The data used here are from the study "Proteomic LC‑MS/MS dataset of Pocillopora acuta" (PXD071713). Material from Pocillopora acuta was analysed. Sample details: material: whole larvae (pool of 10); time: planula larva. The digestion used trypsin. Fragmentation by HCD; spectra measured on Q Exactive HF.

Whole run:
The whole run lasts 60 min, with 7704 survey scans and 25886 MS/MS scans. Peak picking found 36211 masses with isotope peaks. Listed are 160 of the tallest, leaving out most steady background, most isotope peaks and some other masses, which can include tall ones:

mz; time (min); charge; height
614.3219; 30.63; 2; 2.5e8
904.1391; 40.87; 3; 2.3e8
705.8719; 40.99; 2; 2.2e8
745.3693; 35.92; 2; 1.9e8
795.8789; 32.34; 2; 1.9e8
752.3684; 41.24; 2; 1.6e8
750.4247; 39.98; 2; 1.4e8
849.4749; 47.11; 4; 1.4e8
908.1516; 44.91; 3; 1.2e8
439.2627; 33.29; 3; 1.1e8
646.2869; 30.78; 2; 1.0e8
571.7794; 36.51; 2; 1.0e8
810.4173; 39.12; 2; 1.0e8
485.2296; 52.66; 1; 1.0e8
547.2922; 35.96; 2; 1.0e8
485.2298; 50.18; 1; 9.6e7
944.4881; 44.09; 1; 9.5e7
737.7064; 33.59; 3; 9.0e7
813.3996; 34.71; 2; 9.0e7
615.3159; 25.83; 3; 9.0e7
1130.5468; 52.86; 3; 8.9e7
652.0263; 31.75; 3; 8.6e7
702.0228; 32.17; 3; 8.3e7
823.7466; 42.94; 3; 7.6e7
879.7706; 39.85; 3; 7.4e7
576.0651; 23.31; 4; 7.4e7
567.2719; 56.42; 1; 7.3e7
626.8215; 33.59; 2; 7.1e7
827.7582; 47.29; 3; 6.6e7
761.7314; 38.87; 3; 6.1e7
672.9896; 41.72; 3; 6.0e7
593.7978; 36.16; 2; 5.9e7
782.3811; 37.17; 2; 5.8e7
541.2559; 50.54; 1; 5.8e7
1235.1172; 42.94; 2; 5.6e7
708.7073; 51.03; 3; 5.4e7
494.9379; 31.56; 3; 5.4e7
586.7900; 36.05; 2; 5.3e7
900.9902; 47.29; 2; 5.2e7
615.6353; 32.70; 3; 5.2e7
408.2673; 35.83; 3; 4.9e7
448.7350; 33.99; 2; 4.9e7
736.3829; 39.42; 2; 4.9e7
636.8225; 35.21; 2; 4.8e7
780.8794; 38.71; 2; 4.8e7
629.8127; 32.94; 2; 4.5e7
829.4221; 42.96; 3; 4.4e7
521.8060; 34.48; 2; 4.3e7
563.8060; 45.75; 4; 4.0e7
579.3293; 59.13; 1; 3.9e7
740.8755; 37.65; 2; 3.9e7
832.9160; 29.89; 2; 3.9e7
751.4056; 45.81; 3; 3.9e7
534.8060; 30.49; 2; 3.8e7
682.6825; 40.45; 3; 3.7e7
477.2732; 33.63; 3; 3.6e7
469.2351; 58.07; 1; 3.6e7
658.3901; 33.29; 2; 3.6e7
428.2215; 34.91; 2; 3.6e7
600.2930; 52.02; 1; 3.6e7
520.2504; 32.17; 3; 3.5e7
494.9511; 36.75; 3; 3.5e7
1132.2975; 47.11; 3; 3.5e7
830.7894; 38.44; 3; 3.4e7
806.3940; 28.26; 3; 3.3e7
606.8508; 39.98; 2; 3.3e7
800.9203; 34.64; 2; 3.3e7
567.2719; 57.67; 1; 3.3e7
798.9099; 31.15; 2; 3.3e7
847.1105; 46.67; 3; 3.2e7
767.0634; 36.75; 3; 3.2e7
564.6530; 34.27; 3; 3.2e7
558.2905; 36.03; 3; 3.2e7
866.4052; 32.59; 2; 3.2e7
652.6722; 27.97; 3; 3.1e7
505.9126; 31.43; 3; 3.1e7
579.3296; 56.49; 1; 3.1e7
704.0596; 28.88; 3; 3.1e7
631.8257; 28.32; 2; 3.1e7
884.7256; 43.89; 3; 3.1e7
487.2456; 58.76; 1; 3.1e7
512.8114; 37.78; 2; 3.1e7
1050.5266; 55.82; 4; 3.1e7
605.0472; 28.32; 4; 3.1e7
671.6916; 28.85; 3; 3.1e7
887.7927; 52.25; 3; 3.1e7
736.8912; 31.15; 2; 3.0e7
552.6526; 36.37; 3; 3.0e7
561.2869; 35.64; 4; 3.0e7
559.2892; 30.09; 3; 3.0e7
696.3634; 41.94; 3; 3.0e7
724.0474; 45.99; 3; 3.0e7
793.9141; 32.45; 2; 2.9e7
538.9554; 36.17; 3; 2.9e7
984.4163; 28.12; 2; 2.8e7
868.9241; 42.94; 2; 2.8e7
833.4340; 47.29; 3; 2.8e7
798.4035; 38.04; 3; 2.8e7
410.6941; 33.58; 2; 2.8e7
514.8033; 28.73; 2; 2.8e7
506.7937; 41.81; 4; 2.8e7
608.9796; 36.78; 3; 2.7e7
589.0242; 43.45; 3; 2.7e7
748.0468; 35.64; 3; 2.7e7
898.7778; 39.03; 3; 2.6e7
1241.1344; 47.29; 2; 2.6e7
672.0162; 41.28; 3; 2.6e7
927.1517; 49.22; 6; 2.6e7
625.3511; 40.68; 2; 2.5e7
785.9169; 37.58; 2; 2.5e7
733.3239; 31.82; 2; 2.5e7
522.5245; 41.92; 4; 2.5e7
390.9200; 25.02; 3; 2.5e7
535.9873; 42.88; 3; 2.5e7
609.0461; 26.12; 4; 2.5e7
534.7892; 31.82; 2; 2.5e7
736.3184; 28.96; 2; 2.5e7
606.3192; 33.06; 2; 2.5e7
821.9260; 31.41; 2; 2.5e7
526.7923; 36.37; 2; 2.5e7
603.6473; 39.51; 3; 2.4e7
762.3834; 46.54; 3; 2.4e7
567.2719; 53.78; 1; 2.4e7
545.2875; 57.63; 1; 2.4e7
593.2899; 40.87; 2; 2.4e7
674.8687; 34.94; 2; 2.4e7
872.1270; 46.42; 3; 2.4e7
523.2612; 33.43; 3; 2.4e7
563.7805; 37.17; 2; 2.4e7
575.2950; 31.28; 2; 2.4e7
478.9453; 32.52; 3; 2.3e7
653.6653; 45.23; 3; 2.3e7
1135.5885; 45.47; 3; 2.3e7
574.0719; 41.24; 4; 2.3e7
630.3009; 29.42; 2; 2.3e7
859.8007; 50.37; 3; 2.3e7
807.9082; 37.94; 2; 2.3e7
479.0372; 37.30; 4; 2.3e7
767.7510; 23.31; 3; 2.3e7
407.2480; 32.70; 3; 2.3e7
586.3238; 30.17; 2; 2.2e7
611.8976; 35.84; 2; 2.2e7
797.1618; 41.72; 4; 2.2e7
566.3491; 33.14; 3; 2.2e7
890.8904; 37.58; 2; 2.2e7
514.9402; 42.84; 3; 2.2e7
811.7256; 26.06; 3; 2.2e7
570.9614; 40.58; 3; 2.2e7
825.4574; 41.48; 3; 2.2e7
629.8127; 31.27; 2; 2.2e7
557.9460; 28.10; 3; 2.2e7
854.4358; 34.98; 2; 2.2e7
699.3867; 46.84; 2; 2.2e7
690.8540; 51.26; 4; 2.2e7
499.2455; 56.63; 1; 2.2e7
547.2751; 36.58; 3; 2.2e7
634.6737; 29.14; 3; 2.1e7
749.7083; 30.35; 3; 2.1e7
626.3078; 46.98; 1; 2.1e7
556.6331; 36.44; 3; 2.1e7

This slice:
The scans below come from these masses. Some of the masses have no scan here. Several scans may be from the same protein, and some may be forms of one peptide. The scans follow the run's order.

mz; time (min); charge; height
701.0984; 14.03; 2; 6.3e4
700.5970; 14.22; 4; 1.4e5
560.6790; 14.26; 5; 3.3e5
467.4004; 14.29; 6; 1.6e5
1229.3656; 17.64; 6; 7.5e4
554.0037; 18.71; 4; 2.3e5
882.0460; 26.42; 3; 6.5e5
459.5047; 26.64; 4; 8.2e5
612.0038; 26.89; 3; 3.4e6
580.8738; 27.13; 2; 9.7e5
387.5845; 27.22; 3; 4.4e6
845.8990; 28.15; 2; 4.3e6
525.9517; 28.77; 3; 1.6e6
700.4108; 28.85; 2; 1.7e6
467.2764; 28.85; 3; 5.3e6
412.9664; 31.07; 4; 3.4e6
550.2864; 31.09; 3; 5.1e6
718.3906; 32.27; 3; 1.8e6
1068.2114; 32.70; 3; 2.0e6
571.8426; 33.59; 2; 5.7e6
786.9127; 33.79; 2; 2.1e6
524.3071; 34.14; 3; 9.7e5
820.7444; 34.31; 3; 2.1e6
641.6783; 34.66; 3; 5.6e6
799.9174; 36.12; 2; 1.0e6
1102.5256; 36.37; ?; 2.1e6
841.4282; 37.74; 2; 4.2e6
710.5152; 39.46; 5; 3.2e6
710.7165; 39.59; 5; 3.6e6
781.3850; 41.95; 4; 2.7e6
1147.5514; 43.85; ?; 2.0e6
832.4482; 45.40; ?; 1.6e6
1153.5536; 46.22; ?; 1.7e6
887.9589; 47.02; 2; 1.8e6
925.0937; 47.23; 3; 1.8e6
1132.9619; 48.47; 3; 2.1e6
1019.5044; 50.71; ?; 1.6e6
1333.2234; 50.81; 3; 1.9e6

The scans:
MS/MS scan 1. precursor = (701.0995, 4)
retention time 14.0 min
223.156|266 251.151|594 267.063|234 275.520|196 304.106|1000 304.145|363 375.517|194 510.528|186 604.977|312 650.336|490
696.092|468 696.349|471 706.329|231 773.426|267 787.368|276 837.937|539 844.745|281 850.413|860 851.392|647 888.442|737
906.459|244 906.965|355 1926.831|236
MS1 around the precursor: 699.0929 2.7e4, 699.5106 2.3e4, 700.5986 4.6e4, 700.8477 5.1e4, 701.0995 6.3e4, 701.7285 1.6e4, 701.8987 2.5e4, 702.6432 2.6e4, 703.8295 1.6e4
Possible identities: {"HLEEQVDHHEKEIQHHEEAIRR at M+2": "low"}
From: ATPase inhibitor, mitochondrial (pdam_00011776, A0A3M6U2B0, Pocillopora damicornis), if the peptide is right
Explained peaks: 773.426 (y(6)); 837.937 (y(13)++); 906.459 (y(14)++); 650.336 (y(15)+++); 850.413 (y(20)+++); 251.151 (b(2)); 851.392 (b(7)); 223.156 (a(2)); 696.092 (parent-H2O++++); 696.349 (parent-NH3++++); 906.965 (y(14)++ 13C)

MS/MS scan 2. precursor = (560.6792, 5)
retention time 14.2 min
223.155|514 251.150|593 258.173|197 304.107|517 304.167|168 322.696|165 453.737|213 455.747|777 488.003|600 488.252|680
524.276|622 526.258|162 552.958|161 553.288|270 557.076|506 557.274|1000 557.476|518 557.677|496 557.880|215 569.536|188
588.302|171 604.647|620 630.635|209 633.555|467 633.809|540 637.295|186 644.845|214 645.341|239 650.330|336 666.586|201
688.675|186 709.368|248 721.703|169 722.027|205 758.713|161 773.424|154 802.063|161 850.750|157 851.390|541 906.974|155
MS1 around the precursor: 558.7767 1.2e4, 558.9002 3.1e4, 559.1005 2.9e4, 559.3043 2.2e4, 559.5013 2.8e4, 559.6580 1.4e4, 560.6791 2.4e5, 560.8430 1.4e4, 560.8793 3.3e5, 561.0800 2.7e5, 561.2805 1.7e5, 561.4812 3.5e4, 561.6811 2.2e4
Possible identities: {"HLEEQVDHHEKEIQHHEEAIRR": "very high"}
From: ATPase inhibitor, mitochondrial (pdam_00011776, A0A3M6U2B0, Pocillopora damicornis)
Explained peaks: 258.173 (y(4)++); 322.696 (y(5)++); 773.424 (y(6)); 455.747 (y(7)++); 304.167 (y(7)+++); 524.276 (y(8)++); 588.302 (y(9)++); 644.845 (y(10)++); 709.368 (y(11)++); 604.647 (y(14)+++); 650.330 (y(15)+++); 688.675 (y(16)+++); 721.703 (y(17)+++); 251.150 (b(2)); 637.295 (b(5)); 851.390 (b(7)); 630.635 (b(15)+++); 223.155 (a(2)); 557.076 (parent-H2O^5); 557.274 (parent-NH3^5); 557.476 (parent-NH3^5 13C); 557.677 (parent-NH3^5 13C2); 557.880 (parent-NH3^5 13C3); 645.341 (y(10)++ 13C)

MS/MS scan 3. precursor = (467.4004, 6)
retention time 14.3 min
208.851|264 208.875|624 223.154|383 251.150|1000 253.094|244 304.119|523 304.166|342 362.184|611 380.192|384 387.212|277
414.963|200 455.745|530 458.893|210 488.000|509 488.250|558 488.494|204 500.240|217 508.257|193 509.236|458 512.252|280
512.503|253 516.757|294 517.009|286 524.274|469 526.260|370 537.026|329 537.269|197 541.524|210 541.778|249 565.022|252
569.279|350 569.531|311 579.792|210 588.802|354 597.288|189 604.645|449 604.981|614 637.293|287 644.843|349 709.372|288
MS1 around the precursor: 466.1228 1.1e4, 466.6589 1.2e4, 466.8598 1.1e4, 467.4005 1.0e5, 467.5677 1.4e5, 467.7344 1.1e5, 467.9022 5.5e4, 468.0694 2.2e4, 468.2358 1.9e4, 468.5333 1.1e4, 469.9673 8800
Same neutral mass as scan 2, in a different charge state and at about the same time. Shared peaks include that scan's b(2), b(5), y(7)++, y(7)+++, y(8)++, y(10)++, y(11)++ and y(14)+++.
Possible identities: {"HLEEQVDHHEKEIQHHEEAIRR": "high"}
From: ATPase inhibitor, mitochondrial (pdam_00011776, A0A3M6U2B0, Pocillopora damicornis)
Explained peaks: 387.212 (y(6)++); 455.745 (y(7)++); 304.166 (y(7)+++); 524.274 (y(8)++); 644.843 (y(10)++); 709.372 (y(11)++); 604.645 (y(14)+++); 251.150 (b(2)); 380.192 (b(3)); 509.236 (b(4)); 637.293 (b(5)); 579.792 (y(9)-NH3++); 362.184 (b(3)-H2O); 223.154 (a(2)); 253.094 (int(DH)); 604.981 (y(14)+++ 13C)

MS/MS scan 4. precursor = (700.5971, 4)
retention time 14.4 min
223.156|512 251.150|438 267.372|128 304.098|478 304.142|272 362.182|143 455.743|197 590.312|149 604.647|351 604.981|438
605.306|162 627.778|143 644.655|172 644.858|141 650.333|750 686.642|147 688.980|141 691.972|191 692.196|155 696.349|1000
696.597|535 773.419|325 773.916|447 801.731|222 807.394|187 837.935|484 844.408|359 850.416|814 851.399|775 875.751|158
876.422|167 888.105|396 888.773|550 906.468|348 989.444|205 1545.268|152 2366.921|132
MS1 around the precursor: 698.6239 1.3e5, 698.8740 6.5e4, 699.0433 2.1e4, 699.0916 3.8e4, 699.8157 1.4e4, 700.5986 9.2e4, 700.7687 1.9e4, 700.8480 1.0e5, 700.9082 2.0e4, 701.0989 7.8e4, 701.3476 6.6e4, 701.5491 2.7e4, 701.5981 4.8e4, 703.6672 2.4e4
Same neutral mass as scan 2, at another charge and at about the same time. Recurring here: that scan's b(2), b(7), y(6), y(7)++, y(10)++, y(14)+++ and y(15)+++.
Possible identities: {"HLEEQVDHHEKEIQHHEEAIRR": "very high"}
From: ATPase inhibitor, mitochondrial (pdam_00011776, A0A3M6U2B0, Pocillopora damicornis)
Explained peaks: 773.419 (y(6)); 455.743 (y(7)++); 644.858 (y(10)++); 837.935 (y(13)++); 906.468 (y(14)++); 604.647 (y(14)+++); 650.333 (y(15)+++); 807.394 (y(19)+++); 850.416 (y(20)+++); 888.105 (y(21)+++); 251.150 (b(2)); 851.399 (b(7)); 627.778 (b(10)++); 875.751 (b(21)+++); 362.182 (b(3)-H2O); 223.156 (a(2)); 696.349 (parent-NH3++++); 604.981 (y(14)+++ 13C); 696.597 (parent-NH3++++ 13C)

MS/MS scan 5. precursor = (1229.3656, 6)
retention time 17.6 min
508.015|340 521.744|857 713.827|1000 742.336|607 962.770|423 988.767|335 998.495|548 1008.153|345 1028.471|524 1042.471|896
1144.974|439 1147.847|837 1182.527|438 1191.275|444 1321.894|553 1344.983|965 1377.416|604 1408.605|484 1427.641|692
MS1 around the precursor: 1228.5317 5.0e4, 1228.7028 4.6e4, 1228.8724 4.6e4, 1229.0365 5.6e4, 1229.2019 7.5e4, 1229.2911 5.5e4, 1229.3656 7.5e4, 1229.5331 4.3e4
Possible identities: no reliable match

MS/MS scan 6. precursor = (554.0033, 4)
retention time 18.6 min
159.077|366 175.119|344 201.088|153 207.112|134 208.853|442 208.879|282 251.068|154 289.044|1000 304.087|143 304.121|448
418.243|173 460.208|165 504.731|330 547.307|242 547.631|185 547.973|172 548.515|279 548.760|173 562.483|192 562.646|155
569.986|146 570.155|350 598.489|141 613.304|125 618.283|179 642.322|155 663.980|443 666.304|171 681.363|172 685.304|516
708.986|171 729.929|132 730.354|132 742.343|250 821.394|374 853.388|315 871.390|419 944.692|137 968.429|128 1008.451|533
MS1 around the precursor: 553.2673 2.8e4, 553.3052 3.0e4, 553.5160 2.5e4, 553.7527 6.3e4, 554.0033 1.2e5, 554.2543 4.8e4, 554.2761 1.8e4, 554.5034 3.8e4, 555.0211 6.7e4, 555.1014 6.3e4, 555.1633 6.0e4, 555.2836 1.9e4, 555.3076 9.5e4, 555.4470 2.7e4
Possible identities: {"SAGGSFGKM(+15.99)EHVHEEQYFR at M+1": "very high"}
From: ATPase inhibitor, mitochondrial (pdam_00011776, A0A3M6U2B0, Pocillopora damicornis)
Explained peaks: 175.119 (y(1)); 613.304 (y(4)); 742.343 (y(5)); 871.390 (y(6)); 1008.451 (y(7)); 504.731 (y(7)++); 853.388 (y(13)++); 618.283 (y(14)+++); 666.304 (y(16)+++); 685.304 (y(17)+++); 708.986 (y(18)+++); 159.077 (b(2)); 968.429 (b(10)); 821.394 (y(13)-CH4SO++)

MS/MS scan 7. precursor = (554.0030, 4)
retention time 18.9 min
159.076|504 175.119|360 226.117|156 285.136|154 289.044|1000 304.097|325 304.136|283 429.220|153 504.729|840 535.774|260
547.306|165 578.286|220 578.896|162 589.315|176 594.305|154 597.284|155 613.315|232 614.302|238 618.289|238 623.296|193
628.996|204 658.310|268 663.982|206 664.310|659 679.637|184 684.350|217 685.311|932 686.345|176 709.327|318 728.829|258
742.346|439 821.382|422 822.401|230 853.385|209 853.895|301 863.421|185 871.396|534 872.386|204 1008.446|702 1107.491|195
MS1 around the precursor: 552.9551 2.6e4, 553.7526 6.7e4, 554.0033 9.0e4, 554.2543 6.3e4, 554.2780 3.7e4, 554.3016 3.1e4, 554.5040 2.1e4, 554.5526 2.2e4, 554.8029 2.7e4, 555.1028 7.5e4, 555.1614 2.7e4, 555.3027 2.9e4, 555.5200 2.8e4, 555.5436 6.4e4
Possible identities: {"SAGGSFGKM(+15.99)EHVHEEQYFR at M+1": "high"}
From: ATPase inhibitor, mitochondrial (pdam_00011776, A0A3M6U2B0, Pocillopora damicornis)
Explained peaks: 175.119 (y(1)); 613.315 (y(4)); 742.346 (y(5)); 871.396 (y(6)); 1008.446 (y(7)); 504.729 (y(7)++); 853.385 (y(13)++); 618.289 (y(14)+++); 685.311 (y(17)+++); 159.076 (b(2))

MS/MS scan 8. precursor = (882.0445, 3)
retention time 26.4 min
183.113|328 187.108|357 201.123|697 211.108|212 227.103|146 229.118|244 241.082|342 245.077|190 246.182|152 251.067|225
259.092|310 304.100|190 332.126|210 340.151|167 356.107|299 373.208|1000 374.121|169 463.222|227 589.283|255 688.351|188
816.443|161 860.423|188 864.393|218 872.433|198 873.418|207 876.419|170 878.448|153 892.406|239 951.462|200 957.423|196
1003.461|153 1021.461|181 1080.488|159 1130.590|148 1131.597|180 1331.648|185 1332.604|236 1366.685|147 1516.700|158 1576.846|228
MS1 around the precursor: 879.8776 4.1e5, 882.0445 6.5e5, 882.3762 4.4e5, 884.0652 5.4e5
Possible identities: {"EVEEDEEDDTFDM(+15.99)NIKVTDPEK at M+1": "high"}
From: Sorting nexin-2 (PMEA_00021912, A0AAU9VTF4, Pocillopora meandrina)
Explained peaks: 373.208 (y(3)); 187.108 (y(3)++); 589.283 (y(5)); 688.351 (y(6)); 816.443 (y(7)); 892.406 (y(15)++); 229.118 (b(2)); 211.108 (b(2)-H2O); 340.151 (b(3)-H2O); 201.123 (a(2)); 356.107 (int(EED-H2O)); 374.121 (int(EED))

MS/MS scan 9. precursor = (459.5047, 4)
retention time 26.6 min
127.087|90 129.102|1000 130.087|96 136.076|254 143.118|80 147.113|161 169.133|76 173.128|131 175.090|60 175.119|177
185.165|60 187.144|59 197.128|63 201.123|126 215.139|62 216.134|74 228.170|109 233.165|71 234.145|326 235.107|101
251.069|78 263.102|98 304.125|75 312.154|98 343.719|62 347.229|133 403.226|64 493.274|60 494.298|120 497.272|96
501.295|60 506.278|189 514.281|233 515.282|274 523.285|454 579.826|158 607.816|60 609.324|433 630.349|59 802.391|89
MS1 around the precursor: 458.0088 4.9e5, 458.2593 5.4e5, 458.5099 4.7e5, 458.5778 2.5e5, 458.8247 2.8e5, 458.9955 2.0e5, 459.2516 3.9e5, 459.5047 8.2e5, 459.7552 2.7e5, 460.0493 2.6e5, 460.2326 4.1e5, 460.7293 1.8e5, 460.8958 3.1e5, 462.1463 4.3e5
Possible identities: {"VKLGKGEESTPVDFISK at M+1": "very high"}
From: Sorting nexin-2 (PMEA_00021912, A0AAU9VTF4, Pocillopora meandrina)
Explained peaks: 147.113 (y(1)); 234.145 (y(2)); 347.229 (y(3)); 494.298 (y(4)); 609.324 (y(5)); 403.226 (y(7)++); 228.170 (b(2)); 515.282 (b(10)++); 129.102 (y(1)-H2O); 130.087 (y(1)-NH3); 216.134 (y(2)-H2O); 506.278 (b(10)-H2O++); 312.154 (int(PVD))

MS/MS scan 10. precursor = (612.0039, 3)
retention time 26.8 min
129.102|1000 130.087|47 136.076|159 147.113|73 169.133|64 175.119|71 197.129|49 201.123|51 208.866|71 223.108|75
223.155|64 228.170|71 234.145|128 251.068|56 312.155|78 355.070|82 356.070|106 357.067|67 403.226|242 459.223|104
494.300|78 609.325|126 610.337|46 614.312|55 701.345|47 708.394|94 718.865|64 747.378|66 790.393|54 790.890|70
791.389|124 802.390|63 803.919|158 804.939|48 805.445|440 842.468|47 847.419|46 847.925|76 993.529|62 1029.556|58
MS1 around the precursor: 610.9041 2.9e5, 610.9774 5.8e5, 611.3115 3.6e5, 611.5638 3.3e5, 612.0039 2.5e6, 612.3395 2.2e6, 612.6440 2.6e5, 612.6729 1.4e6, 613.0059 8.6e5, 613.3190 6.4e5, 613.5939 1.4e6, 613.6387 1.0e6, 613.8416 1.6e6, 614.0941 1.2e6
Possible identities: {"VKLGKGEESTPVDFISK": "very high"}
From: Sorting nexin-2 (PMEA_00021912, A0AAU9VTF4, Pocillopora meandrina)
Explained peaks: 147.113 (y(1)); 234.145 (y(2)); 494.300 (y(4)); 609.325 (y(5)); 708.394 (y(6)); 805.445 (y(7)); 403.226 (y(7)++); 993.529 (y(9)); 718.865 (y(13)++); 747.378 (y(14)++); 803.919 (y(15)++); 228.170 (b(2)); 1029.556 (b(10)); 129.102 (y(1)-H2O); 130.087 (y(1)-NH3); 312.155 (int(PVD)); 459.223 (int(PVDF))

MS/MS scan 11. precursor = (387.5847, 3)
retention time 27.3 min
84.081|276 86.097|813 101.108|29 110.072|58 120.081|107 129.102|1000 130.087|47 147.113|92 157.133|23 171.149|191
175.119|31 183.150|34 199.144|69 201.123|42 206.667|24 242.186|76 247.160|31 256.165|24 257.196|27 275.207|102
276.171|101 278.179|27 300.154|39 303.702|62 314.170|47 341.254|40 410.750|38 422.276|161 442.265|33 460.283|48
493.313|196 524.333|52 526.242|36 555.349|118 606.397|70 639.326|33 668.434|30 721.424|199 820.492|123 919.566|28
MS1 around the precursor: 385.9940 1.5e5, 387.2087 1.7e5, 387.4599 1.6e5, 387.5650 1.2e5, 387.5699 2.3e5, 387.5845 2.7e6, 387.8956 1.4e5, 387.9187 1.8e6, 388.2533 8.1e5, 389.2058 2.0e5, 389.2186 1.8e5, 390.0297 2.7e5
Possible identities: {"LKVVDLAFKK": "very high"}
From: EF-hand domain-containing protein (pdam_00013250, A0A3M6TII7, Pocillopora damicornis)
Explained peaks: 147.113 (y(1)); 275.207 (y(2)); 422.276 (y(3)); 493.313 (y(4)); 247.160 (y(4)++); 606.397 (y(5)); 303.702 (y(5)++); 721.424 (y(6)); 820.492 (y(7)); 410.750 (y(7)++); 919.566 (y(8)); 460.283 (y(8)++); 524.333 (y(9)++); 242.186 (b(2)); 341.254 (b(3)); 555.349 (b(5)); 278.179 (b(5)++); 668.434 (b(6)); 129.102 (y(1)-H2O); 130.087 (y(1)-NH3); 257.196 (y(2)-H2O); 171.149 (int(VV-CO)); 199.144 (int(VV)); 276.171 (int(FK)); 300.154 (int(DLA)); 314.170 (int(VVD)); 442.265 (int(KVVD)); 84.081 (imm(K-NH3)); 86.097 (imm(L/I)); 101.108 (imm(K)); 120.081 (imm(F))

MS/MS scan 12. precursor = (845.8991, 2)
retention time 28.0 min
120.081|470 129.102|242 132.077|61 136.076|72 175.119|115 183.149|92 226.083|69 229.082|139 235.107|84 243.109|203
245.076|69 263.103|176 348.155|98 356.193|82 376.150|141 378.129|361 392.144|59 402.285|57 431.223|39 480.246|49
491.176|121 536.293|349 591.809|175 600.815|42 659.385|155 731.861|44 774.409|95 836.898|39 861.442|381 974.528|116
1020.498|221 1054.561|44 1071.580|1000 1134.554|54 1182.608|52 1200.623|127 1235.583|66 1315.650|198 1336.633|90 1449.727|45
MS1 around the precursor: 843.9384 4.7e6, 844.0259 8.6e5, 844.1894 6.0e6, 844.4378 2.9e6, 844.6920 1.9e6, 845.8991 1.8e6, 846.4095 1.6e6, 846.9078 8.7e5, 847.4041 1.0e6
Possible identities: {"(+42.01)-ADFDEPISDQEKVR": "very high"}
From: F-actin-capping protein subunit alpha (pdam_00021036, A0A3M6TZN2, Pocillopora damicornis)
Explained peaks: 175.119 (y(1)); 402.285 (y(3)); 659.385 (y(5)); 774.409 (y(6)); 861.442 (y(7)); 431.223 (y(7)++); 974.528 (y(8)); 1071.580 (y(9)); 536.293 (y(9)++); 1200.623 (y(10)); 600.815 (y(10)++); 1315.650 (y(11)); 731.861 (y(12)++); 229.082 (b(2)); 376.150 (b(3)); 491.176 (b(4)); 1054.561 (y(9)-NH3); 1182.608 (y(10)-H2O); 591.809 (y(10)-H2O++); 348.155 (a(3)); 836.898 (parent-H2O++); 235.107 (int(DF-CO)); 245.076 (int(DE)); 263.103 (int(DF)); 378.129 (int(DFD)); 392.144 (int(FDE)); 120.081 (imm(F))

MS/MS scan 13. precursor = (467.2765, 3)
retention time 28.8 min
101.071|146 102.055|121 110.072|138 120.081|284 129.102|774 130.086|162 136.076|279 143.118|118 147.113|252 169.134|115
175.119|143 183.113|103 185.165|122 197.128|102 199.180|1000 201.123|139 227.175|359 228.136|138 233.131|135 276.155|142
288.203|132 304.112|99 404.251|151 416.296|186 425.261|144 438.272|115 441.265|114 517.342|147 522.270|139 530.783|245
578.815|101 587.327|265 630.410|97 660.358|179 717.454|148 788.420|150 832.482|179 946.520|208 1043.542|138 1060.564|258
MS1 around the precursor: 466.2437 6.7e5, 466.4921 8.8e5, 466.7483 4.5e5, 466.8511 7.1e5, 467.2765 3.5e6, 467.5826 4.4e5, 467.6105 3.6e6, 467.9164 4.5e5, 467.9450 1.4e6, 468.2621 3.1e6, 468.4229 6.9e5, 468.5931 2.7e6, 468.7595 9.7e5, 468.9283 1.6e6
Possible identities: {"ILLNNDSLLKEK": "very high"}
From: F-actin-capping protein subunit alpha (pdam_00021036, A0A3M6TZN2, Pocillopora damicornis)
Explained peaks: 147.113 (y(1)); 276.155 (y(2)); 404.251 (y(3)); 717.454 (y(6)); 832.482 (y(7)); 946.520 (y(8)); 1060.564 (y(9)); 530.783 (y(9)++); 587.327 (y(10)++); 227.175 (b(2)); 129.102 (y(1)-H2O); 130.086 (y(1)-NH3); 1043.542 (y(9)-NH3); 522.270 (y(9)-NH3++); 578.815 (y(10)-NH3++); 199.180 (a(2)); 183.113 (int(SL-H2O)); 201.123 (int(SL)); 228.136 (int(LN)); 102.055 (imm(E))

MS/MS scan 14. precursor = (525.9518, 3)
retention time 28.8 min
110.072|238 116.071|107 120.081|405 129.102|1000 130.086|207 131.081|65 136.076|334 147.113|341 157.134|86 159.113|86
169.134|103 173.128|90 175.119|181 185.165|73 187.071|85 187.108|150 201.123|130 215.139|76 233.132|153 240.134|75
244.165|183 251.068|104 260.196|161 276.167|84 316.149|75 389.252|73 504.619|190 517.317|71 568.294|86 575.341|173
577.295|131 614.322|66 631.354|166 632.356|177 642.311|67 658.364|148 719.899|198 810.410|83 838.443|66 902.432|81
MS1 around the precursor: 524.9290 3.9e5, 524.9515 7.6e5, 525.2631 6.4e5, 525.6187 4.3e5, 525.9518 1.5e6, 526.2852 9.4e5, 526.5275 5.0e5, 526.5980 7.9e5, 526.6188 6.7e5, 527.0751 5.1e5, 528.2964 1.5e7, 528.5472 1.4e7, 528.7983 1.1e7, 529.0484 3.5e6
Possible identities: {"QVTEIHTKSEVFR at M+2": "very low", "VTAPEGVSSVGKPYGK": "very low"}
Different peptides fit this precursor.
From: Uncharacterized protein (pdam_00001022, A0A3M6T6I6, Pocillopora damicornis), if the peptide is right
Explained peaks, assuming the first: 175.119 (y(1)); 577.295 (b(10)++); 614.322 (y(10)-H2O++); 568.294 (b(10)-H2O++); 110.072 (imm(H)); 120.081 (imm(F))

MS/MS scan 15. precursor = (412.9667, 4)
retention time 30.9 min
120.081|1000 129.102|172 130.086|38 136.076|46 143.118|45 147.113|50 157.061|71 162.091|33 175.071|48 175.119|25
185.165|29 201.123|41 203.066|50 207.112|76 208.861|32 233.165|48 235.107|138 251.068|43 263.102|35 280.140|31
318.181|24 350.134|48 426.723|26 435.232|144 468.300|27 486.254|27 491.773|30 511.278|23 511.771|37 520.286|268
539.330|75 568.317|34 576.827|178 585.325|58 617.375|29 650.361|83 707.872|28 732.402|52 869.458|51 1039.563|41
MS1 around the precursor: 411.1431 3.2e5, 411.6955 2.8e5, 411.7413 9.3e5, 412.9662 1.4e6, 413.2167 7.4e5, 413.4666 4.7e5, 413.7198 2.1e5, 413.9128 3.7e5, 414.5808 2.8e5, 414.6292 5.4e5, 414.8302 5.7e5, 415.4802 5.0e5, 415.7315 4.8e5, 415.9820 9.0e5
Possible identities: {"FSDFLGLHDRLNSK": "very high"}
From: Sorting nexin-2 (PMEA_00021912, A0AAU9VTF4, Pocillopora meandrina)
Explained peaks: 147.113 (y(1)); 617.375 (y(5)); 732.402 (y(6)); 869.458 (y(7)); 435.232 (y(7)++); 491.773 (y(8)++); 1039.563 (y(9)); 520.286 (y(9)++); 576.827 (y(10)++); 650.361 (y(11)++); 707.872 (y(12)++); 235.107 (b(2)); 350.134 (b(3)); 129.102 (y(1)-H2O); 130.086 (y(1)-NH3); 426.723 (y(7)-NH3++); 511.278 (y(9)-H2O++); 511.771 (y(9)-NH3++); 568.317 (y(10)-NH3++); 207.112 (a(2)); 175.071 (int(SD-CO)); 203.066 (int(SD)); 263.102 (int(DF)); 318.181 (int(FLG)); 120.081 (imm(F))

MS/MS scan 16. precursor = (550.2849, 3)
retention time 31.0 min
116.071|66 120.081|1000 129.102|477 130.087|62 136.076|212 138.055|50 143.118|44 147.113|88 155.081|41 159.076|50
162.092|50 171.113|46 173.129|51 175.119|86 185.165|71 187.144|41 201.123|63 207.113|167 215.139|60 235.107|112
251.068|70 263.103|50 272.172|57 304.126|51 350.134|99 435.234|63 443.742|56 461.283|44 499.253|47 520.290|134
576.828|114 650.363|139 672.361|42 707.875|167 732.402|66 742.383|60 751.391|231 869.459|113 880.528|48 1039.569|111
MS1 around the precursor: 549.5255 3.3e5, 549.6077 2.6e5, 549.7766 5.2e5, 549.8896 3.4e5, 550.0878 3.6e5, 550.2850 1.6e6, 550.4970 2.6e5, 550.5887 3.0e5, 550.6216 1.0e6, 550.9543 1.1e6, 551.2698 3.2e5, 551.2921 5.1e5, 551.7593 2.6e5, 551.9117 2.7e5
The same neutral mass as scan 15, in a different charge state and at about the same time. Shared peaks include scan 15's y(6), y(7), y(7)++, y(9), y(9)++, y(10)++, y(11)++ and y(12)++.
Possible identities: {"FSDFLGLHDRLNSK": "very high"}
From: Sorting nexin-2 (PMEA_00021912, A0AAU9VTF4, Pocillopora meandrina)
Explained peaks: 147.113 (y(1)); 732.402 (y(6)); 869.459 (y(7)); 435.234 (y(7)++); 1039.569 (y(9)); 520.290 (y(9)++); 576.828 (y(10)++); 650.363 (y(11)++); 707.875 (y(12)++); 751.391 (y(13)++); 235.107 (b(2)); 350.134 (b(3)); 129.102 (y(1)-H2O); 130.087 (y(1)-NH3); 742.383 (y(13)-H2O++); 207.113 (a(2)); 143.118 (int(LG-CO)); 171.113 (int(LG)); 263.103 (int(DF)); 120.081 (imm(F))

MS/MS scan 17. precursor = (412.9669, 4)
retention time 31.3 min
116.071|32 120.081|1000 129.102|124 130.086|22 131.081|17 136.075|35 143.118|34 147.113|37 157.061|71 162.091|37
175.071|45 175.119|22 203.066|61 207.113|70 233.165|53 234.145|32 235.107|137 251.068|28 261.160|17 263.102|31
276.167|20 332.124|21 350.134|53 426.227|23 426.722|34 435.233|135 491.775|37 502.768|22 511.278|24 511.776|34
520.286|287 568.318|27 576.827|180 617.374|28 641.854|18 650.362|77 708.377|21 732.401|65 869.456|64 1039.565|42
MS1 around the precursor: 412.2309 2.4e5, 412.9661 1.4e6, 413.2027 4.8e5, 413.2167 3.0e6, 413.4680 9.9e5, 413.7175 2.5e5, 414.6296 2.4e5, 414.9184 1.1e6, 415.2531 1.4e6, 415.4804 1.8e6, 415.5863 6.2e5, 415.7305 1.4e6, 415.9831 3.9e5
The same precursor as scan 15 and at about the same time. Shared peaks include scan 15's y(6), y(7), y(7)++, y(8)++, y(9), y(9)++, y(10)++ and y(11)++.
Possible identities: {"FSDFLGLHDRLNSK": "very high"}
From: Sorting nexin-2 (PMEA_00021912, A0AAU9VTF4, Pocillopora meandrina)
Explained peaks: 147.113 (y(1)); 234.145 (y(2)); 617.374 (y(5)); 732.401 (y(6)); 869.456 (y(7)); 435.233 (y(7)++); 491.775 (y(8)++); 1039.565 (y(9)); 520.286 (y(9)++); 576.827 (y(10)++); 650.362 (y(11)++); 235.107 (b(2)); 350.134 (b(3)); 129.102 (y(1)-H2O); 130.086 (y(1)-NH3); 426.227 (y(7)-H2O++); 426.722 (y(7)-NH3++); 511.278 (y(9)-H2O++); 511.776 (y(9)-NH3++); 568.318 (y(10)-NH3++); 641.854 (y(11)-NH3++); 332.124 (b(3)-H2O); 207.113 (a(2)); 175.071 (int(SD-CO)); 203.066 (int(SD)); 233.165 (int(FL-CO)); 261.160 (int(FL)); 263.102 (int(DF)); 120.081 (imm(F))

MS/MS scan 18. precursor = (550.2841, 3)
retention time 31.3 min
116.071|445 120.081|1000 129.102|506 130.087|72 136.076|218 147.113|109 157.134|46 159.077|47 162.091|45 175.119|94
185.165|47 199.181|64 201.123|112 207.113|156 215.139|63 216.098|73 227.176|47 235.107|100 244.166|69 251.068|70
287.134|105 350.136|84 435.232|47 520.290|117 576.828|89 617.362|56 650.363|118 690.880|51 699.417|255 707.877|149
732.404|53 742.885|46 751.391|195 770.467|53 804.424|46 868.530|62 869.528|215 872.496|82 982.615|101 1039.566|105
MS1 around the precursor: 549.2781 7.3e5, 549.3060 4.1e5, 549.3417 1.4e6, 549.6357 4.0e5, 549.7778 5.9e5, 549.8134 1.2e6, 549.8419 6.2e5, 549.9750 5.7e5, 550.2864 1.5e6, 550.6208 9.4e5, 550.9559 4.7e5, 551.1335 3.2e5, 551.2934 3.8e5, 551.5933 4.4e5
Same precursor as scan 16 and at about the same time. Shared peaks include scan 16's y(6), y(7)++, y(9), y(9)++, y(10)++, y(11)++, y(12)++ and y(13)++.
Possible identities: {"FSDFLGLHDRLNSK": "very high"}
From: Sorting nexin-2 (PMEA_00021912, A0AAU9VTF4, Pocillopora meandrina)
Explained peaks: 147.113 (y(1)); 732.404 (y(6)); 435.232 (y(7)++); 1039.566 (y(9)); 520.290 (y(9)++); 576.828 (y(10)++); 650.363 (y(11)++); 707.877 (y(12)++); 751.391 (y(13)++); 235.107 (b(2)); 350.136 (b(3)); 129.102 (y(1)-H2O); 130.087 (y(1)-NH3); 742.885 (y(13)-NH3++); 207.113 (a(2)); 120.081 (imm(F))

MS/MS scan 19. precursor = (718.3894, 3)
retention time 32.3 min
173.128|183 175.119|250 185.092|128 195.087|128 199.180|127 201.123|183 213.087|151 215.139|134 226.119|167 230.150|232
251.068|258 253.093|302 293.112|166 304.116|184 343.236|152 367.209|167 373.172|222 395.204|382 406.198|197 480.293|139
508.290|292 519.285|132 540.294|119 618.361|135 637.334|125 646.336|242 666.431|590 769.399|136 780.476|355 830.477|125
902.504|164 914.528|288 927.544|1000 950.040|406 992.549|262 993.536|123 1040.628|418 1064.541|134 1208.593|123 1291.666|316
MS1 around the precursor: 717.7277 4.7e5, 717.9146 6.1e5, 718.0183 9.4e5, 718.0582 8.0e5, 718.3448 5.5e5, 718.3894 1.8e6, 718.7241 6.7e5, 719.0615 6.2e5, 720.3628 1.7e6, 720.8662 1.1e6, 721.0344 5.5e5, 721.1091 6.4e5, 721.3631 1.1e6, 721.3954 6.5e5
Possible identities: {"TKIIYELPDSPDGNHVLLK at M+1": "high"}
From: PurE domain-containing protein (pdam_00016120, A0A3M6UB43, Pocillopora damicornis)
Explained peaks: 780.476 (y(7)); 992.549 (y(9)); 540.294 (y(10)++); 1291.666 (y(12)); 646.336 (y(12)++); 230.150 (b(2)); 343.236 (b(3)); 637.334 (y(12)-H2O++)

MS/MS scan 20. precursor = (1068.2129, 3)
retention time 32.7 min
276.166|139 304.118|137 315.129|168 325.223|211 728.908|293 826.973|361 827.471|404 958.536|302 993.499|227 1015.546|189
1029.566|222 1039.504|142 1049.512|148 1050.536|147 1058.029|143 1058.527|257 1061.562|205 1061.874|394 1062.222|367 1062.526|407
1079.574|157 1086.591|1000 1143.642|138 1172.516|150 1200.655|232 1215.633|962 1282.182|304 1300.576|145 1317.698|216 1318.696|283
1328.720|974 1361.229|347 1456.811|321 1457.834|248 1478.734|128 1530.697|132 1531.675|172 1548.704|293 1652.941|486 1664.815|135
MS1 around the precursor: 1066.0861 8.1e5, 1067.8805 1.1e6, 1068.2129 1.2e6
Possible identities: {"ASSSFSAYNKEQFTPVKLEGANEQVLVTR at M+2": "very high"}
From: F-actin-capping protein subunit alpha (pdam_00021036, A0A3M6TZN2, Pocillopora damicornis)
Explained peaks: 276.166 (y(2)); 958.536 (y(8)); 1029.566 (y(9)); 1086.591 (y(10)); 1215.633 (y(11)); 1328.720 (y(12)); 1456.811 (y(13)); 728.908 (y(13)++); 1652.941 (y(15)); 826.973 (y(15)++); 1079.574 (y(19)++); 1143.642 (y(20)++); 1200.655 (y(21)++); 1282.182 (y(22)++); 1317.698 (y(23)++); 1361.229 (y(24)++); 1172.516 (b(11)); 1300.576 (b(12)); 1548.704 (b(14)); 993.499 (b(18)++); 1058.029 (b(19)++); 827.471 (y(7)-NH3); 315.129 (b(4)-H2O); 1530.697 (b(14)-H2O); 1531.675 (b(14)-NH3); 1049.512 (b(19)-NH3++); 1061.562 (parent-H2O+++); 1061.874 (parent-NH3+++); 325.223 (int(PVK)); 1058.527 (b(19)++ 13C)

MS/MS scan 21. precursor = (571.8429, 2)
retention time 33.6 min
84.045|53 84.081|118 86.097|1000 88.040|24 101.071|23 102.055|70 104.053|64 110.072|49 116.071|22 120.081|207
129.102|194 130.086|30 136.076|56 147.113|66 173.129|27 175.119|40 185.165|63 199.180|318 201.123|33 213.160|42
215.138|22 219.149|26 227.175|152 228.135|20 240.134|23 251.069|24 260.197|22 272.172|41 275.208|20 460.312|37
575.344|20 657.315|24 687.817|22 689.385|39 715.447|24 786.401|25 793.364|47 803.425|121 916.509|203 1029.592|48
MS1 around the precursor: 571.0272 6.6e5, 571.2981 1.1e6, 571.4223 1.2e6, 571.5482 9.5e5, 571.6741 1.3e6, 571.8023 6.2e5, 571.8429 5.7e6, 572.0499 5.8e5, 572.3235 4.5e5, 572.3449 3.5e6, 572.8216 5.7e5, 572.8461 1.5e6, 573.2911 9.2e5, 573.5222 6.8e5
Against scan 13, this peptide measures about 257.14 Da lighter. Shared peaks include scan 13's b(2) and y(1). Moved by the same mass: that scan's y(6) to 460.312 (y(4) here), y(7) to 575.344 (y(5) here), y(8) to 689.385 (y(6) here), y(9) to 803.425 (y(7) here).
Possible identities: {"ILLNNDSLLK": "very high"}
From: F-actin-capping protein subunit alpha (pdam_00021036, A0A3M6TZN2, Pocillopora damicornis)
Explained peaks: 147.113 (y(1)); 260.197 (y(2)); 460.312 (y(4)); 575.344 (y(5)); 689.385 (y(6)); 803.425 (y(7)); 916.509 (y(8)); 1029.592 (y(9)); 227.175 (b(2)); 129.102 (y(1)-H2O); 130.086 (y(1)-NH3); 786.401 (y(7)-NH3); 199.180 (a(2)); 173.129 (int(SL-CO)); 201.123 (int(SL)); 228.135 (int(LN)); 84.081 (imm(K-NH3)); 86.097 (imm(L/I)); 88.040 (imm(D))

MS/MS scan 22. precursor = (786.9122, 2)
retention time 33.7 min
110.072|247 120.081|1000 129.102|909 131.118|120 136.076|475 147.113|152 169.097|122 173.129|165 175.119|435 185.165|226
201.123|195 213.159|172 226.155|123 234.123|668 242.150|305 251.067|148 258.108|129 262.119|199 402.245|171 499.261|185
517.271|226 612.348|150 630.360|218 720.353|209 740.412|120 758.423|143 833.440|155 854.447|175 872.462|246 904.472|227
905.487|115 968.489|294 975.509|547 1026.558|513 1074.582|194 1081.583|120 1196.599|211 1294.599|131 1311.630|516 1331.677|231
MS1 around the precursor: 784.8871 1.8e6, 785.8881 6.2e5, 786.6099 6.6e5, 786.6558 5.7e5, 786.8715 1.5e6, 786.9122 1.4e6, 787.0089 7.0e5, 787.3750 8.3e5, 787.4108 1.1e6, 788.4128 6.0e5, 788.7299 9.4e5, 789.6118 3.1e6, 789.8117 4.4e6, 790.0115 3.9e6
Possible identities: {"LQEQVAALSEELSR": "very high"}
From: Uncharacterized protein (pdam_00001022, A0A3M6T6I6, Pocillopora damicornis)
Explained peaks: 175.119 (y(1)); 720.353 (y(6)); 833.440 (y(7)); 904.472 (y(8)); 975.509 (y(9)); 1074.582 (y(10)); 1331.677 (y(12)); 242.150 (b(2))

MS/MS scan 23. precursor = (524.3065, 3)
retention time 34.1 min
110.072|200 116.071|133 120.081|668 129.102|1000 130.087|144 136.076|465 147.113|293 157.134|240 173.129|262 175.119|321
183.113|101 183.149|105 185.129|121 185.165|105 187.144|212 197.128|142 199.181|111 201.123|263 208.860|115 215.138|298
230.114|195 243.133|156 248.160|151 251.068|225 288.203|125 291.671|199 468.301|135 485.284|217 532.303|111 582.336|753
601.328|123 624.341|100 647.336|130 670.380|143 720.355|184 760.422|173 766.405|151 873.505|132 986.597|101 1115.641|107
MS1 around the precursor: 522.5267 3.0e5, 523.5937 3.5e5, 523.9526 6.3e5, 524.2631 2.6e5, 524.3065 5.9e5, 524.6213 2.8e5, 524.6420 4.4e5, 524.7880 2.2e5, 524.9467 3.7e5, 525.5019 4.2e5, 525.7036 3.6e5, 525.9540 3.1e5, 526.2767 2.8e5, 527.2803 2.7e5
Possible identities: {"ITQLELLLDKEQK": "very high"}
From: Uncharacterized protein (pdam_00001022, A0A3M6T6I6, Pocillopora damicornis)
Explained peaks: 147.113 (y(1)); 532.303 (y(4)); 647.336 (y(5)); 760.422 (y(6)); 873.505 (y(7)); 986.597 (y(8)); 1115.641 (y(9)); 215.138 (b(2)); 129.102 (y(1)-H2O); 130.087 (y(1)-NH3); 485.284 (y(8)-NH3++); 670.380 (y(11)-NH3++); 197.128 (b(2)-H2O); 187.144 (a(2))

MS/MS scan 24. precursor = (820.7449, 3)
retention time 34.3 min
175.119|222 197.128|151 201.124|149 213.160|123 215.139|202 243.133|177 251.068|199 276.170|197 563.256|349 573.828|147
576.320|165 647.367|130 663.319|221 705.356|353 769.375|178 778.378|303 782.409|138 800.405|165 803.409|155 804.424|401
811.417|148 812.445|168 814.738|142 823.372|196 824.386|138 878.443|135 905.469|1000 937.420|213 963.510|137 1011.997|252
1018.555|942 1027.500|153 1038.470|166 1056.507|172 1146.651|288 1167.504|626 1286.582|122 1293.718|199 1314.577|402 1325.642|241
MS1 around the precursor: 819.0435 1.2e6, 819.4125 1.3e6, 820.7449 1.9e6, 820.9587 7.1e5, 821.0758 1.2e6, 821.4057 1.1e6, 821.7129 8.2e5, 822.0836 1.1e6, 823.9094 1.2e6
Possible identities: {"DRYGAPYNTEFKLTVENLSSR": "very high"}
From: RRM domain-containing protein (PMEA_00016888, A0AAU9VS21, Pocillopora meandrina)
Explained peaks: 175.119 (y(1)); 576.320 (y(5)); 705.356 (y(6)); 804.424 (y(7)); 905.469 (y(8)); 1018.555 (y(9)); 1146.651 (y(10)); 573.828 (y(10)++); 1293.718 (y(11)); 647.367 (y(11)++); 563.256 (b(5)); 823.372 (b(7)); 937.420 (b(8)); 1038.470 (b(9)); 1167.504 (b(10)); 1314.577 (b(11)); 778.378 (b(13)++); 878.443 (b(15)++); 769.375 (b(13)-H2O++); 1286.582 (a(11)); 814.738 (parent-H2O+++); 197.128 (int(LT-H2O)); 201.124 (int(TV)); 215.139 (int(LT)); 276.170 (int(FK))

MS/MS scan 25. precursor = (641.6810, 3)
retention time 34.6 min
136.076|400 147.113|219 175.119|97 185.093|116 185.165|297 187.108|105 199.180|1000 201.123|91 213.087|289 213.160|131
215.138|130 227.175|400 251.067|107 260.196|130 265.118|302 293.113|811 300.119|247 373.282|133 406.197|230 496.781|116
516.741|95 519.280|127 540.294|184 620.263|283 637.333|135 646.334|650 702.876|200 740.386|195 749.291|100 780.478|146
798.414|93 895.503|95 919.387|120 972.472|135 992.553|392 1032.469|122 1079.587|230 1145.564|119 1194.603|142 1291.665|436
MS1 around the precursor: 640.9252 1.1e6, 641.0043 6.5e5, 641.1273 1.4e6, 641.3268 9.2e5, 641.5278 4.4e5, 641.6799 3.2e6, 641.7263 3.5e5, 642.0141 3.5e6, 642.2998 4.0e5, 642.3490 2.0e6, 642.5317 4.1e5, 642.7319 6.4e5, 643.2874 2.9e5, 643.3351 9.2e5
Possible identities: {"IIYELPDSPDGNHVLLK": "very high"}
From: PurE domain-containing protein (pdam_00016120, A0A3M6UB43, Pocillopora damicornis)
Explained peaks: 147.113 (y(1)); 260.196 (y(2)); 373.282 (y(3)); 780.478 (y(7)); 895.503 (y(8)); 992.553 (y(9)); 496.781 (y(9)++); 1079.587 (y(10)); 540.294 (y(10)++); 1194.603 (y(11)); 1291.665 (y(12)); 646.334 (y(12)++); 702.876 (y(13)++); 227.175 (b(2)); 519.280 (b(4)); 637.333 (y(12)-H2O++); 199.180 (a(2)); 185.093 (int(SP)); 185.165 (int(VL-CO)); 213.087 (int(PD)); 213.160 (int(VL)); 265.118 (int(YE-CO)); 293.113 (int(YE)); 300.119 (int(PDS)); 406.197 (int(IYE)); 136.076 (imm(Y))

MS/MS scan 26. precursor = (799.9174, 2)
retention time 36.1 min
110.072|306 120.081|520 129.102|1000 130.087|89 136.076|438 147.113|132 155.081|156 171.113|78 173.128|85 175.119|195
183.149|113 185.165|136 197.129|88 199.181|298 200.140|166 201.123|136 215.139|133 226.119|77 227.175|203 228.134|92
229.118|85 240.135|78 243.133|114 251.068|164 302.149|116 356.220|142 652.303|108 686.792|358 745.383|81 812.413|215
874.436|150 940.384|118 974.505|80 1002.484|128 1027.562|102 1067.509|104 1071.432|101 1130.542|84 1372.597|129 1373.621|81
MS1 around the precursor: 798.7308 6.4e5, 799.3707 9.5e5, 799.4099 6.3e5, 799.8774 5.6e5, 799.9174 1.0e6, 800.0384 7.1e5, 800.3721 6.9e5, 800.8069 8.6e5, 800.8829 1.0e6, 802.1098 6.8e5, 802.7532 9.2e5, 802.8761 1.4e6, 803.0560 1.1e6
Possible identities: {"LLELQQEVDDLQR": "high"}
From: Uncharacterized protein (pdam_00001022, A0A3M6T6I6, Pocillopora damicornis)
Explained peaks: 175.119 (y(1)); 745.383 (y(6)); 874.436 (y(7)); 1002.484 (y(8)); 1130.542 (y(9)); 227.175 (b(2)); 356.220 (b(3)); 199.181 (a(2))

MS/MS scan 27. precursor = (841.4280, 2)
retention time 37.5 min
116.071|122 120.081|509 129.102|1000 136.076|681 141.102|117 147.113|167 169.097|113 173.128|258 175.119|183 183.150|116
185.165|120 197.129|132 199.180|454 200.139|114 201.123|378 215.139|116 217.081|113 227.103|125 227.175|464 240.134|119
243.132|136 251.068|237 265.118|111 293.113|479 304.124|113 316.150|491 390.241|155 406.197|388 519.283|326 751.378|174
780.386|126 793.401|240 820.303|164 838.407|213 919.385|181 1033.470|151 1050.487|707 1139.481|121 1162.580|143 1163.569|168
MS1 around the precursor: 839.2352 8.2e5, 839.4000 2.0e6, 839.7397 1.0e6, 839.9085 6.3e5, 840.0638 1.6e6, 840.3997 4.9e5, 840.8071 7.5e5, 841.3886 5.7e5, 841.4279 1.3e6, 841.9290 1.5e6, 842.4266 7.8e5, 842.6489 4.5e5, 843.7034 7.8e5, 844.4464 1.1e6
Compared with scan 25, the neutral mass is about 241.18 Da lighter. Shared peaks include that scan's b(2) and b(4). Shifted by that mass: that scan's y(9) to 751.378 (y(7) here), y(10) to 838.407 (y(8) here), y(12) to 1050.487 (y(10) here).
Possible identities: {"IIYELPDSPDGNHVL": "high"}
From: PurE domain-containing protein (pdam_00016120, A0A3M6UB43, Pocillopora damicornis)
Explained peaks: 751.378 (y(7)); 838.407 (y(8)); 1050.487 (y(10)); 1163.569 (y(11)); 227.175 (b(2)); 390.241 (b(3)); 519.283 (b(4)); 1033.470 (y(10)-NH3); 199.180 (a(2)); 406.197 (int(IYE)); 136.076 (imm(Y))

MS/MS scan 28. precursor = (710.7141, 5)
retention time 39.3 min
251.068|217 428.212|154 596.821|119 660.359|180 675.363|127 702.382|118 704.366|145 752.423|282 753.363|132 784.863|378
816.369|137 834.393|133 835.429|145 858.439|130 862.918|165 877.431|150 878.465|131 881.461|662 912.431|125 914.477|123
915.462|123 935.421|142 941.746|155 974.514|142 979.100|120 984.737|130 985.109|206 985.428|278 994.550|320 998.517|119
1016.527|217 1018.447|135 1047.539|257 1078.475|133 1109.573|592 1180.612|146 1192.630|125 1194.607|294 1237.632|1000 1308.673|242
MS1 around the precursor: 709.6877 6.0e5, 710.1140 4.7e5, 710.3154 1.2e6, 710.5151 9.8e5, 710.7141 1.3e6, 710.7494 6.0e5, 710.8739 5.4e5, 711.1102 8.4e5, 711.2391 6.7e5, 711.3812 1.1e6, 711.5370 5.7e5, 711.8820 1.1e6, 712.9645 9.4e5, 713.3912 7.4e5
Possible identities: {"SGFGFVEFDDYKDADDAVYELNHKEFM(+15.99)GER at M+3": "low"}
From: RRM domain-containing protein (PMEA_00016888, A0AAU9VS21, Pocillopora meandrina), if the peptide is right
Explained peaks: 912.431 (y(7)); 784.863 (y(12)++); 834.393 (y(13)++); 941.746 (y(23)+++)

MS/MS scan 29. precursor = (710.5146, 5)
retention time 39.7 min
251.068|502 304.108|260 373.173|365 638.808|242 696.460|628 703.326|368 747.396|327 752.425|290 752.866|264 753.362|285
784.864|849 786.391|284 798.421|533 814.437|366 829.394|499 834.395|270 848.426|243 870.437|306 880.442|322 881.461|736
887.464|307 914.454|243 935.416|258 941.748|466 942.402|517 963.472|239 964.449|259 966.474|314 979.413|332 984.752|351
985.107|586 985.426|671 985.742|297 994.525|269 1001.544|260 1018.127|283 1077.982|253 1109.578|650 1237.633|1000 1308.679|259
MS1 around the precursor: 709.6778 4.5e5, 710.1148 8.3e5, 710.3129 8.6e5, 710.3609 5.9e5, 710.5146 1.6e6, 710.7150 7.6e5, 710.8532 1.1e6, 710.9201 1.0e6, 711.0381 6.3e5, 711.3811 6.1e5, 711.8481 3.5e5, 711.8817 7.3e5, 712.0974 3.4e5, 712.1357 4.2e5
Possible identities: {"SGFGFVEFDDYKDADDAVYELNHKEFM(+15.99)GER at M+2": "low"}
From: RRM domain-containing protein (PMEA_00016888, A0AAU9VS21, Pocillopora meandrina), if the peptide is right
Explained peaks: 638.808 (y(10)++); 703.326 (y(11)++); 784.864 (y(12)++); 834.395 (y(13)++); 1077.982 (y(18)++); 941.748 (y(23)+++); 984.752 (y(24)+++); 848.426 (y(7)-CH4SO); 752.866 (y(12)-CH4SO++); 753.362 (y(12)-CH4SO++ 13C)

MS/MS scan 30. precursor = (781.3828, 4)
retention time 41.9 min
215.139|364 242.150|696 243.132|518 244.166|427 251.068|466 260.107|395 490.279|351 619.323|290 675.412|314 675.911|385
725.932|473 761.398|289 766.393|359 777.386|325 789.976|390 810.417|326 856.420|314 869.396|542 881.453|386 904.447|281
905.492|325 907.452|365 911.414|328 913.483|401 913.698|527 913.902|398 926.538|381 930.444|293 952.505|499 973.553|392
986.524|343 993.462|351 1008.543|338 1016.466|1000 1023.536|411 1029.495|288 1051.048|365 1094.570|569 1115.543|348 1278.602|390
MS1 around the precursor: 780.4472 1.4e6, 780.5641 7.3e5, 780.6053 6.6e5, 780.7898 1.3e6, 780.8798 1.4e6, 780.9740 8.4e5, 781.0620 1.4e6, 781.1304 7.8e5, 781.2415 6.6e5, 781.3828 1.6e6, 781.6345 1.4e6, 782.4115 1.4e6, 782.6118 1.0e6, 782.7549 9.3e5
Possible identities: unidentified

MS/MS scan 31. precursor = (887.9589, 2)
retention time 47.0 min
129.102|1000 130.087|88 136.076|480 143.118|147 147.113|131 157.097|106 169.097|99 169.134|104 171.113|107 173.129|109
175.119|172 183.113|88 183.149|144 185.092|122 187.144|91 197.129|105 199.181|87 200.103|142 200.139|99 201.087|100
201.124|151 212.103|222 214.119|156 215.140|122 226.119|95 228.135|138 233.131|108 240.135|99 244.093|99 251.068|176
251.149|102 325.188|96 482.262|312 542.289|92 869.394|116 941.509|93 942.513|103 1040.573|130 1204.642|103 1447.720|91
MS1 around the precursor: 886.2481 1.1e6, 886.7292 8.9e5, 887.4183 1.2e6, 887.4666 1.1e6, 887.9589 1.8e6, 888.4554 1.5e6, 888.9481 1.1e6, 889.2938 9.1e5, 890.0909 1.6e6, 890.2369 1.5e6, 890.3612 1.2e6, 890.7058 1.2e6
Possible identities: no peptide assigned

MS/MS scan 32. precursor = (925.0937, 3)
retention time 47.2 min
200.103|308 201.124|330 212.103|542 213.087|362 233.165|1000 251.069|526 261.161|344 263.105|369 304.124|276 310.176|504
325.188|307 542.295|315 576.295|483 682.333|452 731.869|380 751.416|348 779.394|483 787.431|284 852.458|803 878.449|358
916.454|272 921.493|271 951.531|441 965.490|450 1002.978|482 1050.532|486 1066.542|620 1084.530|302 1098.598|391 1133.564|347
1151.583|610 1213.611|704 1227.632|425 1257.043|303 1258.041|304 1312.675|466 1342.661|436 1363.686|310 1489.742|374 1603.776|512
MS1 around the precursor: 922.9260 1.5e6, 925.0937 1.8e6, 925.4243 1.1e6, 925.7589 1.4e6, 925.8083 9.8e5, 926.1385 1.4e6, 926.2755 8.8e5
Possible identities: {"IFDDDYSNSLNFDEFVTGLRDYK": "very high"}
From: EF-hand domain-containing protein (pdam_00013250, A0A3M6TII7, Pocillopora damicornis)
Explained peaks: 310.176 (y(2)); 751.416 (y(6)); 852.458 (y(7)); 951.531 (y(8)); 1098.598 (y(9)); 1227.632 (y(10)); 1342.661 (y(11)); 1489.742 (y(12)); 1603.776 (y(13)); 1002.978 (y(17)++); 1084.530 (y(18)++); 1257.043 (y(21)++); 261.161 (b(2)); 233.165 (a(2))

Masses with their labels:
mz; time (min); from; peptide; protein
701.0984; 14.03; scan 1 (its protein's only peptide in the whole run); HLEEQVDHHEKEIQHHEEAIRR at M+2 (uncertain); ATPase inhibitor, mitochondrial (A0A3M6U2B0), if the peptide is right (rests on one peptide)
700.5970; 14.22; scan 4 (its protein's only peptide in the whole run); HLEEQVDHHEKEIQHHEEAIRR; ATPase inhibitor, mitochondrial (A0A3M6U2B0) (rests on one peptide)
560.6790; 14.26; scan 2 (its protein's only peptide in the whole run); HLEEQVDHHEKEIQHHEEAIRR; ATPase inhibitor, mitochondrial (A0A3M6U2B0) (rests on one peptide)
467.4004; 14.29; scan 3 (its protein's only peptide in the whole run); HLEEQVDHHEKEIQHHEEAIRR; ATPase inhibitor, mitochondrial (A0A3M6U2B0) (rests on one peptide)
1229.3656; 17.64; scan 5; unknown; -
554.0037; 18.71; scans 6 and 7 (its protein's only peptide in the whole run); SAGGSFGKM(+15.99)EHVHEEQYFR at M+1; ATPase inhibitor, mitochondrial (A0A3M6U2B0) (rests on one peptide)
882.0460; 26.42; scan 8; EVEEDEEDDTFDM(+15.99)NIKVTDPEK at M+1; Sorting nexin-2 (A0AAU9VTF4)
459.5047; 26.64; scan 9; VKLGKGEESTPVDFISK at M+1; Sorting nexin-2 (A0AAU9VTF4)
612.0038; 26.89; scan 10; VKLGKGEESTPVDFISK; Sorting nexin-2 (A0AAU9VTF4)
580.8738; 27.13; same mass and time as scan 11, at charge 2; LKVVDLAFKK; EF-hand domain-containing protein (A0A3M6TII7)
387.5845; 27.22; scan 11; LKVVDLAFKK; EF-hand domain-containing protein (A0A3M6TII7)
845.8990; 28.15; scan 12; (+42.01)-ADFDEPISDQEKVR; F-actin-capping protein subunit alpha (A0A3M6TZN2)
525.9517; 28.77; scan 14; QVTEIHTKSEVFR at M+2 (only a guess); Uncharacterized protein (A0A3M6T6I6), if the peptide is right
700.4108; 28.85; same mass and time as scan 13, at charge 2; ILLNNDSLLKEK; F-actin-capping protein subunit alpha (A0A3M6TZN2)
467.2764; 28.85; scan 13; ILLNNDSLLKEK; F-actin-capping protein subunit alpha (A0A3M6TZN2)
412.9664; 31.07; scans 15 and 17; FSDFLGLHDRLNSK; Sorting nexin-2 (A0AAU9VTF4)
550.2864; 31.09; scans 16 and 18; FSDFLGLHDRLNSK; Sorting nexin-2 (A0AAU9VTF4)
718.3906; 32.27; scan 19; TKIIYELPDSPDGNHVLLK at M+1; PurE domain-containing protein (A0A3M6UB43)
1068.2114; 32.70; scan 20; ASSSFSAYNKEQFTPVKLEGANEQVLVTR at M+2; F-actin-capping protein subunit alpha (A0A3M6TZN2)
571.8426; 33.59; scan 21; ILLNNDSLLK; F-actin-capping protein subunit alpha (A0A3M6TZN2)
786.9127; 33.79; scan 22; LQEQVAALSEELSR; Uncharacterized protein (A0A3M6T6I6)
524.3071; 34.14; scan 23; ITQLELLLDKEQK; Uncharacterized protein (A0A3M6T6I6)
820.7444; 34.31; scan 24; DRYGAPYNTEFKLTVENLSSR; RRM domain-containing protein (A0AAU9VS21)
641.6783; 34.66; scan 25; IIYELPDSPDGNHVLLK; PurE domain-containing protein (A0A3M6UB43)
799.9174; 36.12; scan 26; LLELQQEVDDLQR; Uncharacterized protein (A0A3M6T6I6)
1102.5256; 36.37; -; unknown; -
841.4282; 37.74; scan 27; IIYELPDSPDGNHVL; PurE domain-containing protein (A0A3M6UB43)
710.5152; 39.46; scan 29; SGFGFVEFDDYKDADDAVYELNHKEFM(+15.99)GER at M+2 (uncertain); RRM domain-containing protein (A0AAU9VS21), if the peptide is right
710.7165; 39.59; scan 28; SGFGFVEFDDYKDADDAVYELNHKEFM(+15.99)GER at M+3 (uncertain); RRM domain-containing protein (A0AAU9VS21), if the peptide is right
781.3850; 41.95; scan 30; unknown; -
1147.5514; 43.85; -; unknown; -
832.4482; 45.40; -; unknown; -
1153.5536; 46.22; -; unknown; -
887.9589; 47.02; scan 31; unknown; -
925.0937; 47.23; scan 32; IFDDDYSNSLNFDEFVTGLRDYK; EF-hand domain-containing protein (A0A3M6TII7)
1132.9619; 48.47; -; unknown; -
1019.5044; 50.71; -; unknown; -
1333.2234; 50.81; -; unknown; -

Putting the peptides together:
- Scans 2, 3, 4, 6 and 7: 2 peptides of ATPase inhibitor, mitochondrial (pdam_00011776, A0A3M6U2B0, Pocillopora damicornis). These scans cover residues 45-63 and 76-97 of its 117 residues. Scan 1 may belong here too.
- Scans 8, 9, 10, 15, 16, 17 and 18: 3 peptides of Sorting nexin-2 (PMEA_00021912, A0AAU9VTF4, Pocillopora meandrina). These scans cover residues 103-124, 157-170 and 192-208 of its 493 residues.
- Scans 11 and 32: 2 peptides of EF-hand domain-containing protein (pdam_00013250, A0A3M6TII7, Pocillopora damicornis). These scans cover residues 31-53 and 94-103 of its 188 residues.
- Scans 12, 13, 20 and 21: 4 peptides of F-actin-capping protein subunit alpha (pdam_00021036, A0A3M6TZN2, Pocillopora damicornis). These scans cover residues 2-15 and 46-86 of its 313 residues.
- Scans 19, 25 and 27: 3 peptides of PurE domain-containing protein (pdam_00016120, A0A3M6UB43, Pocillopora damicornis). These scans cover residues 21-39 of its 426 residues.
- Scans 22, 23 and 26: 3 peptides of Uncharacterized protein (pdam_00001022, A0A3M6T6I6, Pocillopora damicornis). These scans cover residues 1523-1536, 2414-2426 and 3029-3041 of its 3917 residues. Scan 14 may belong here too.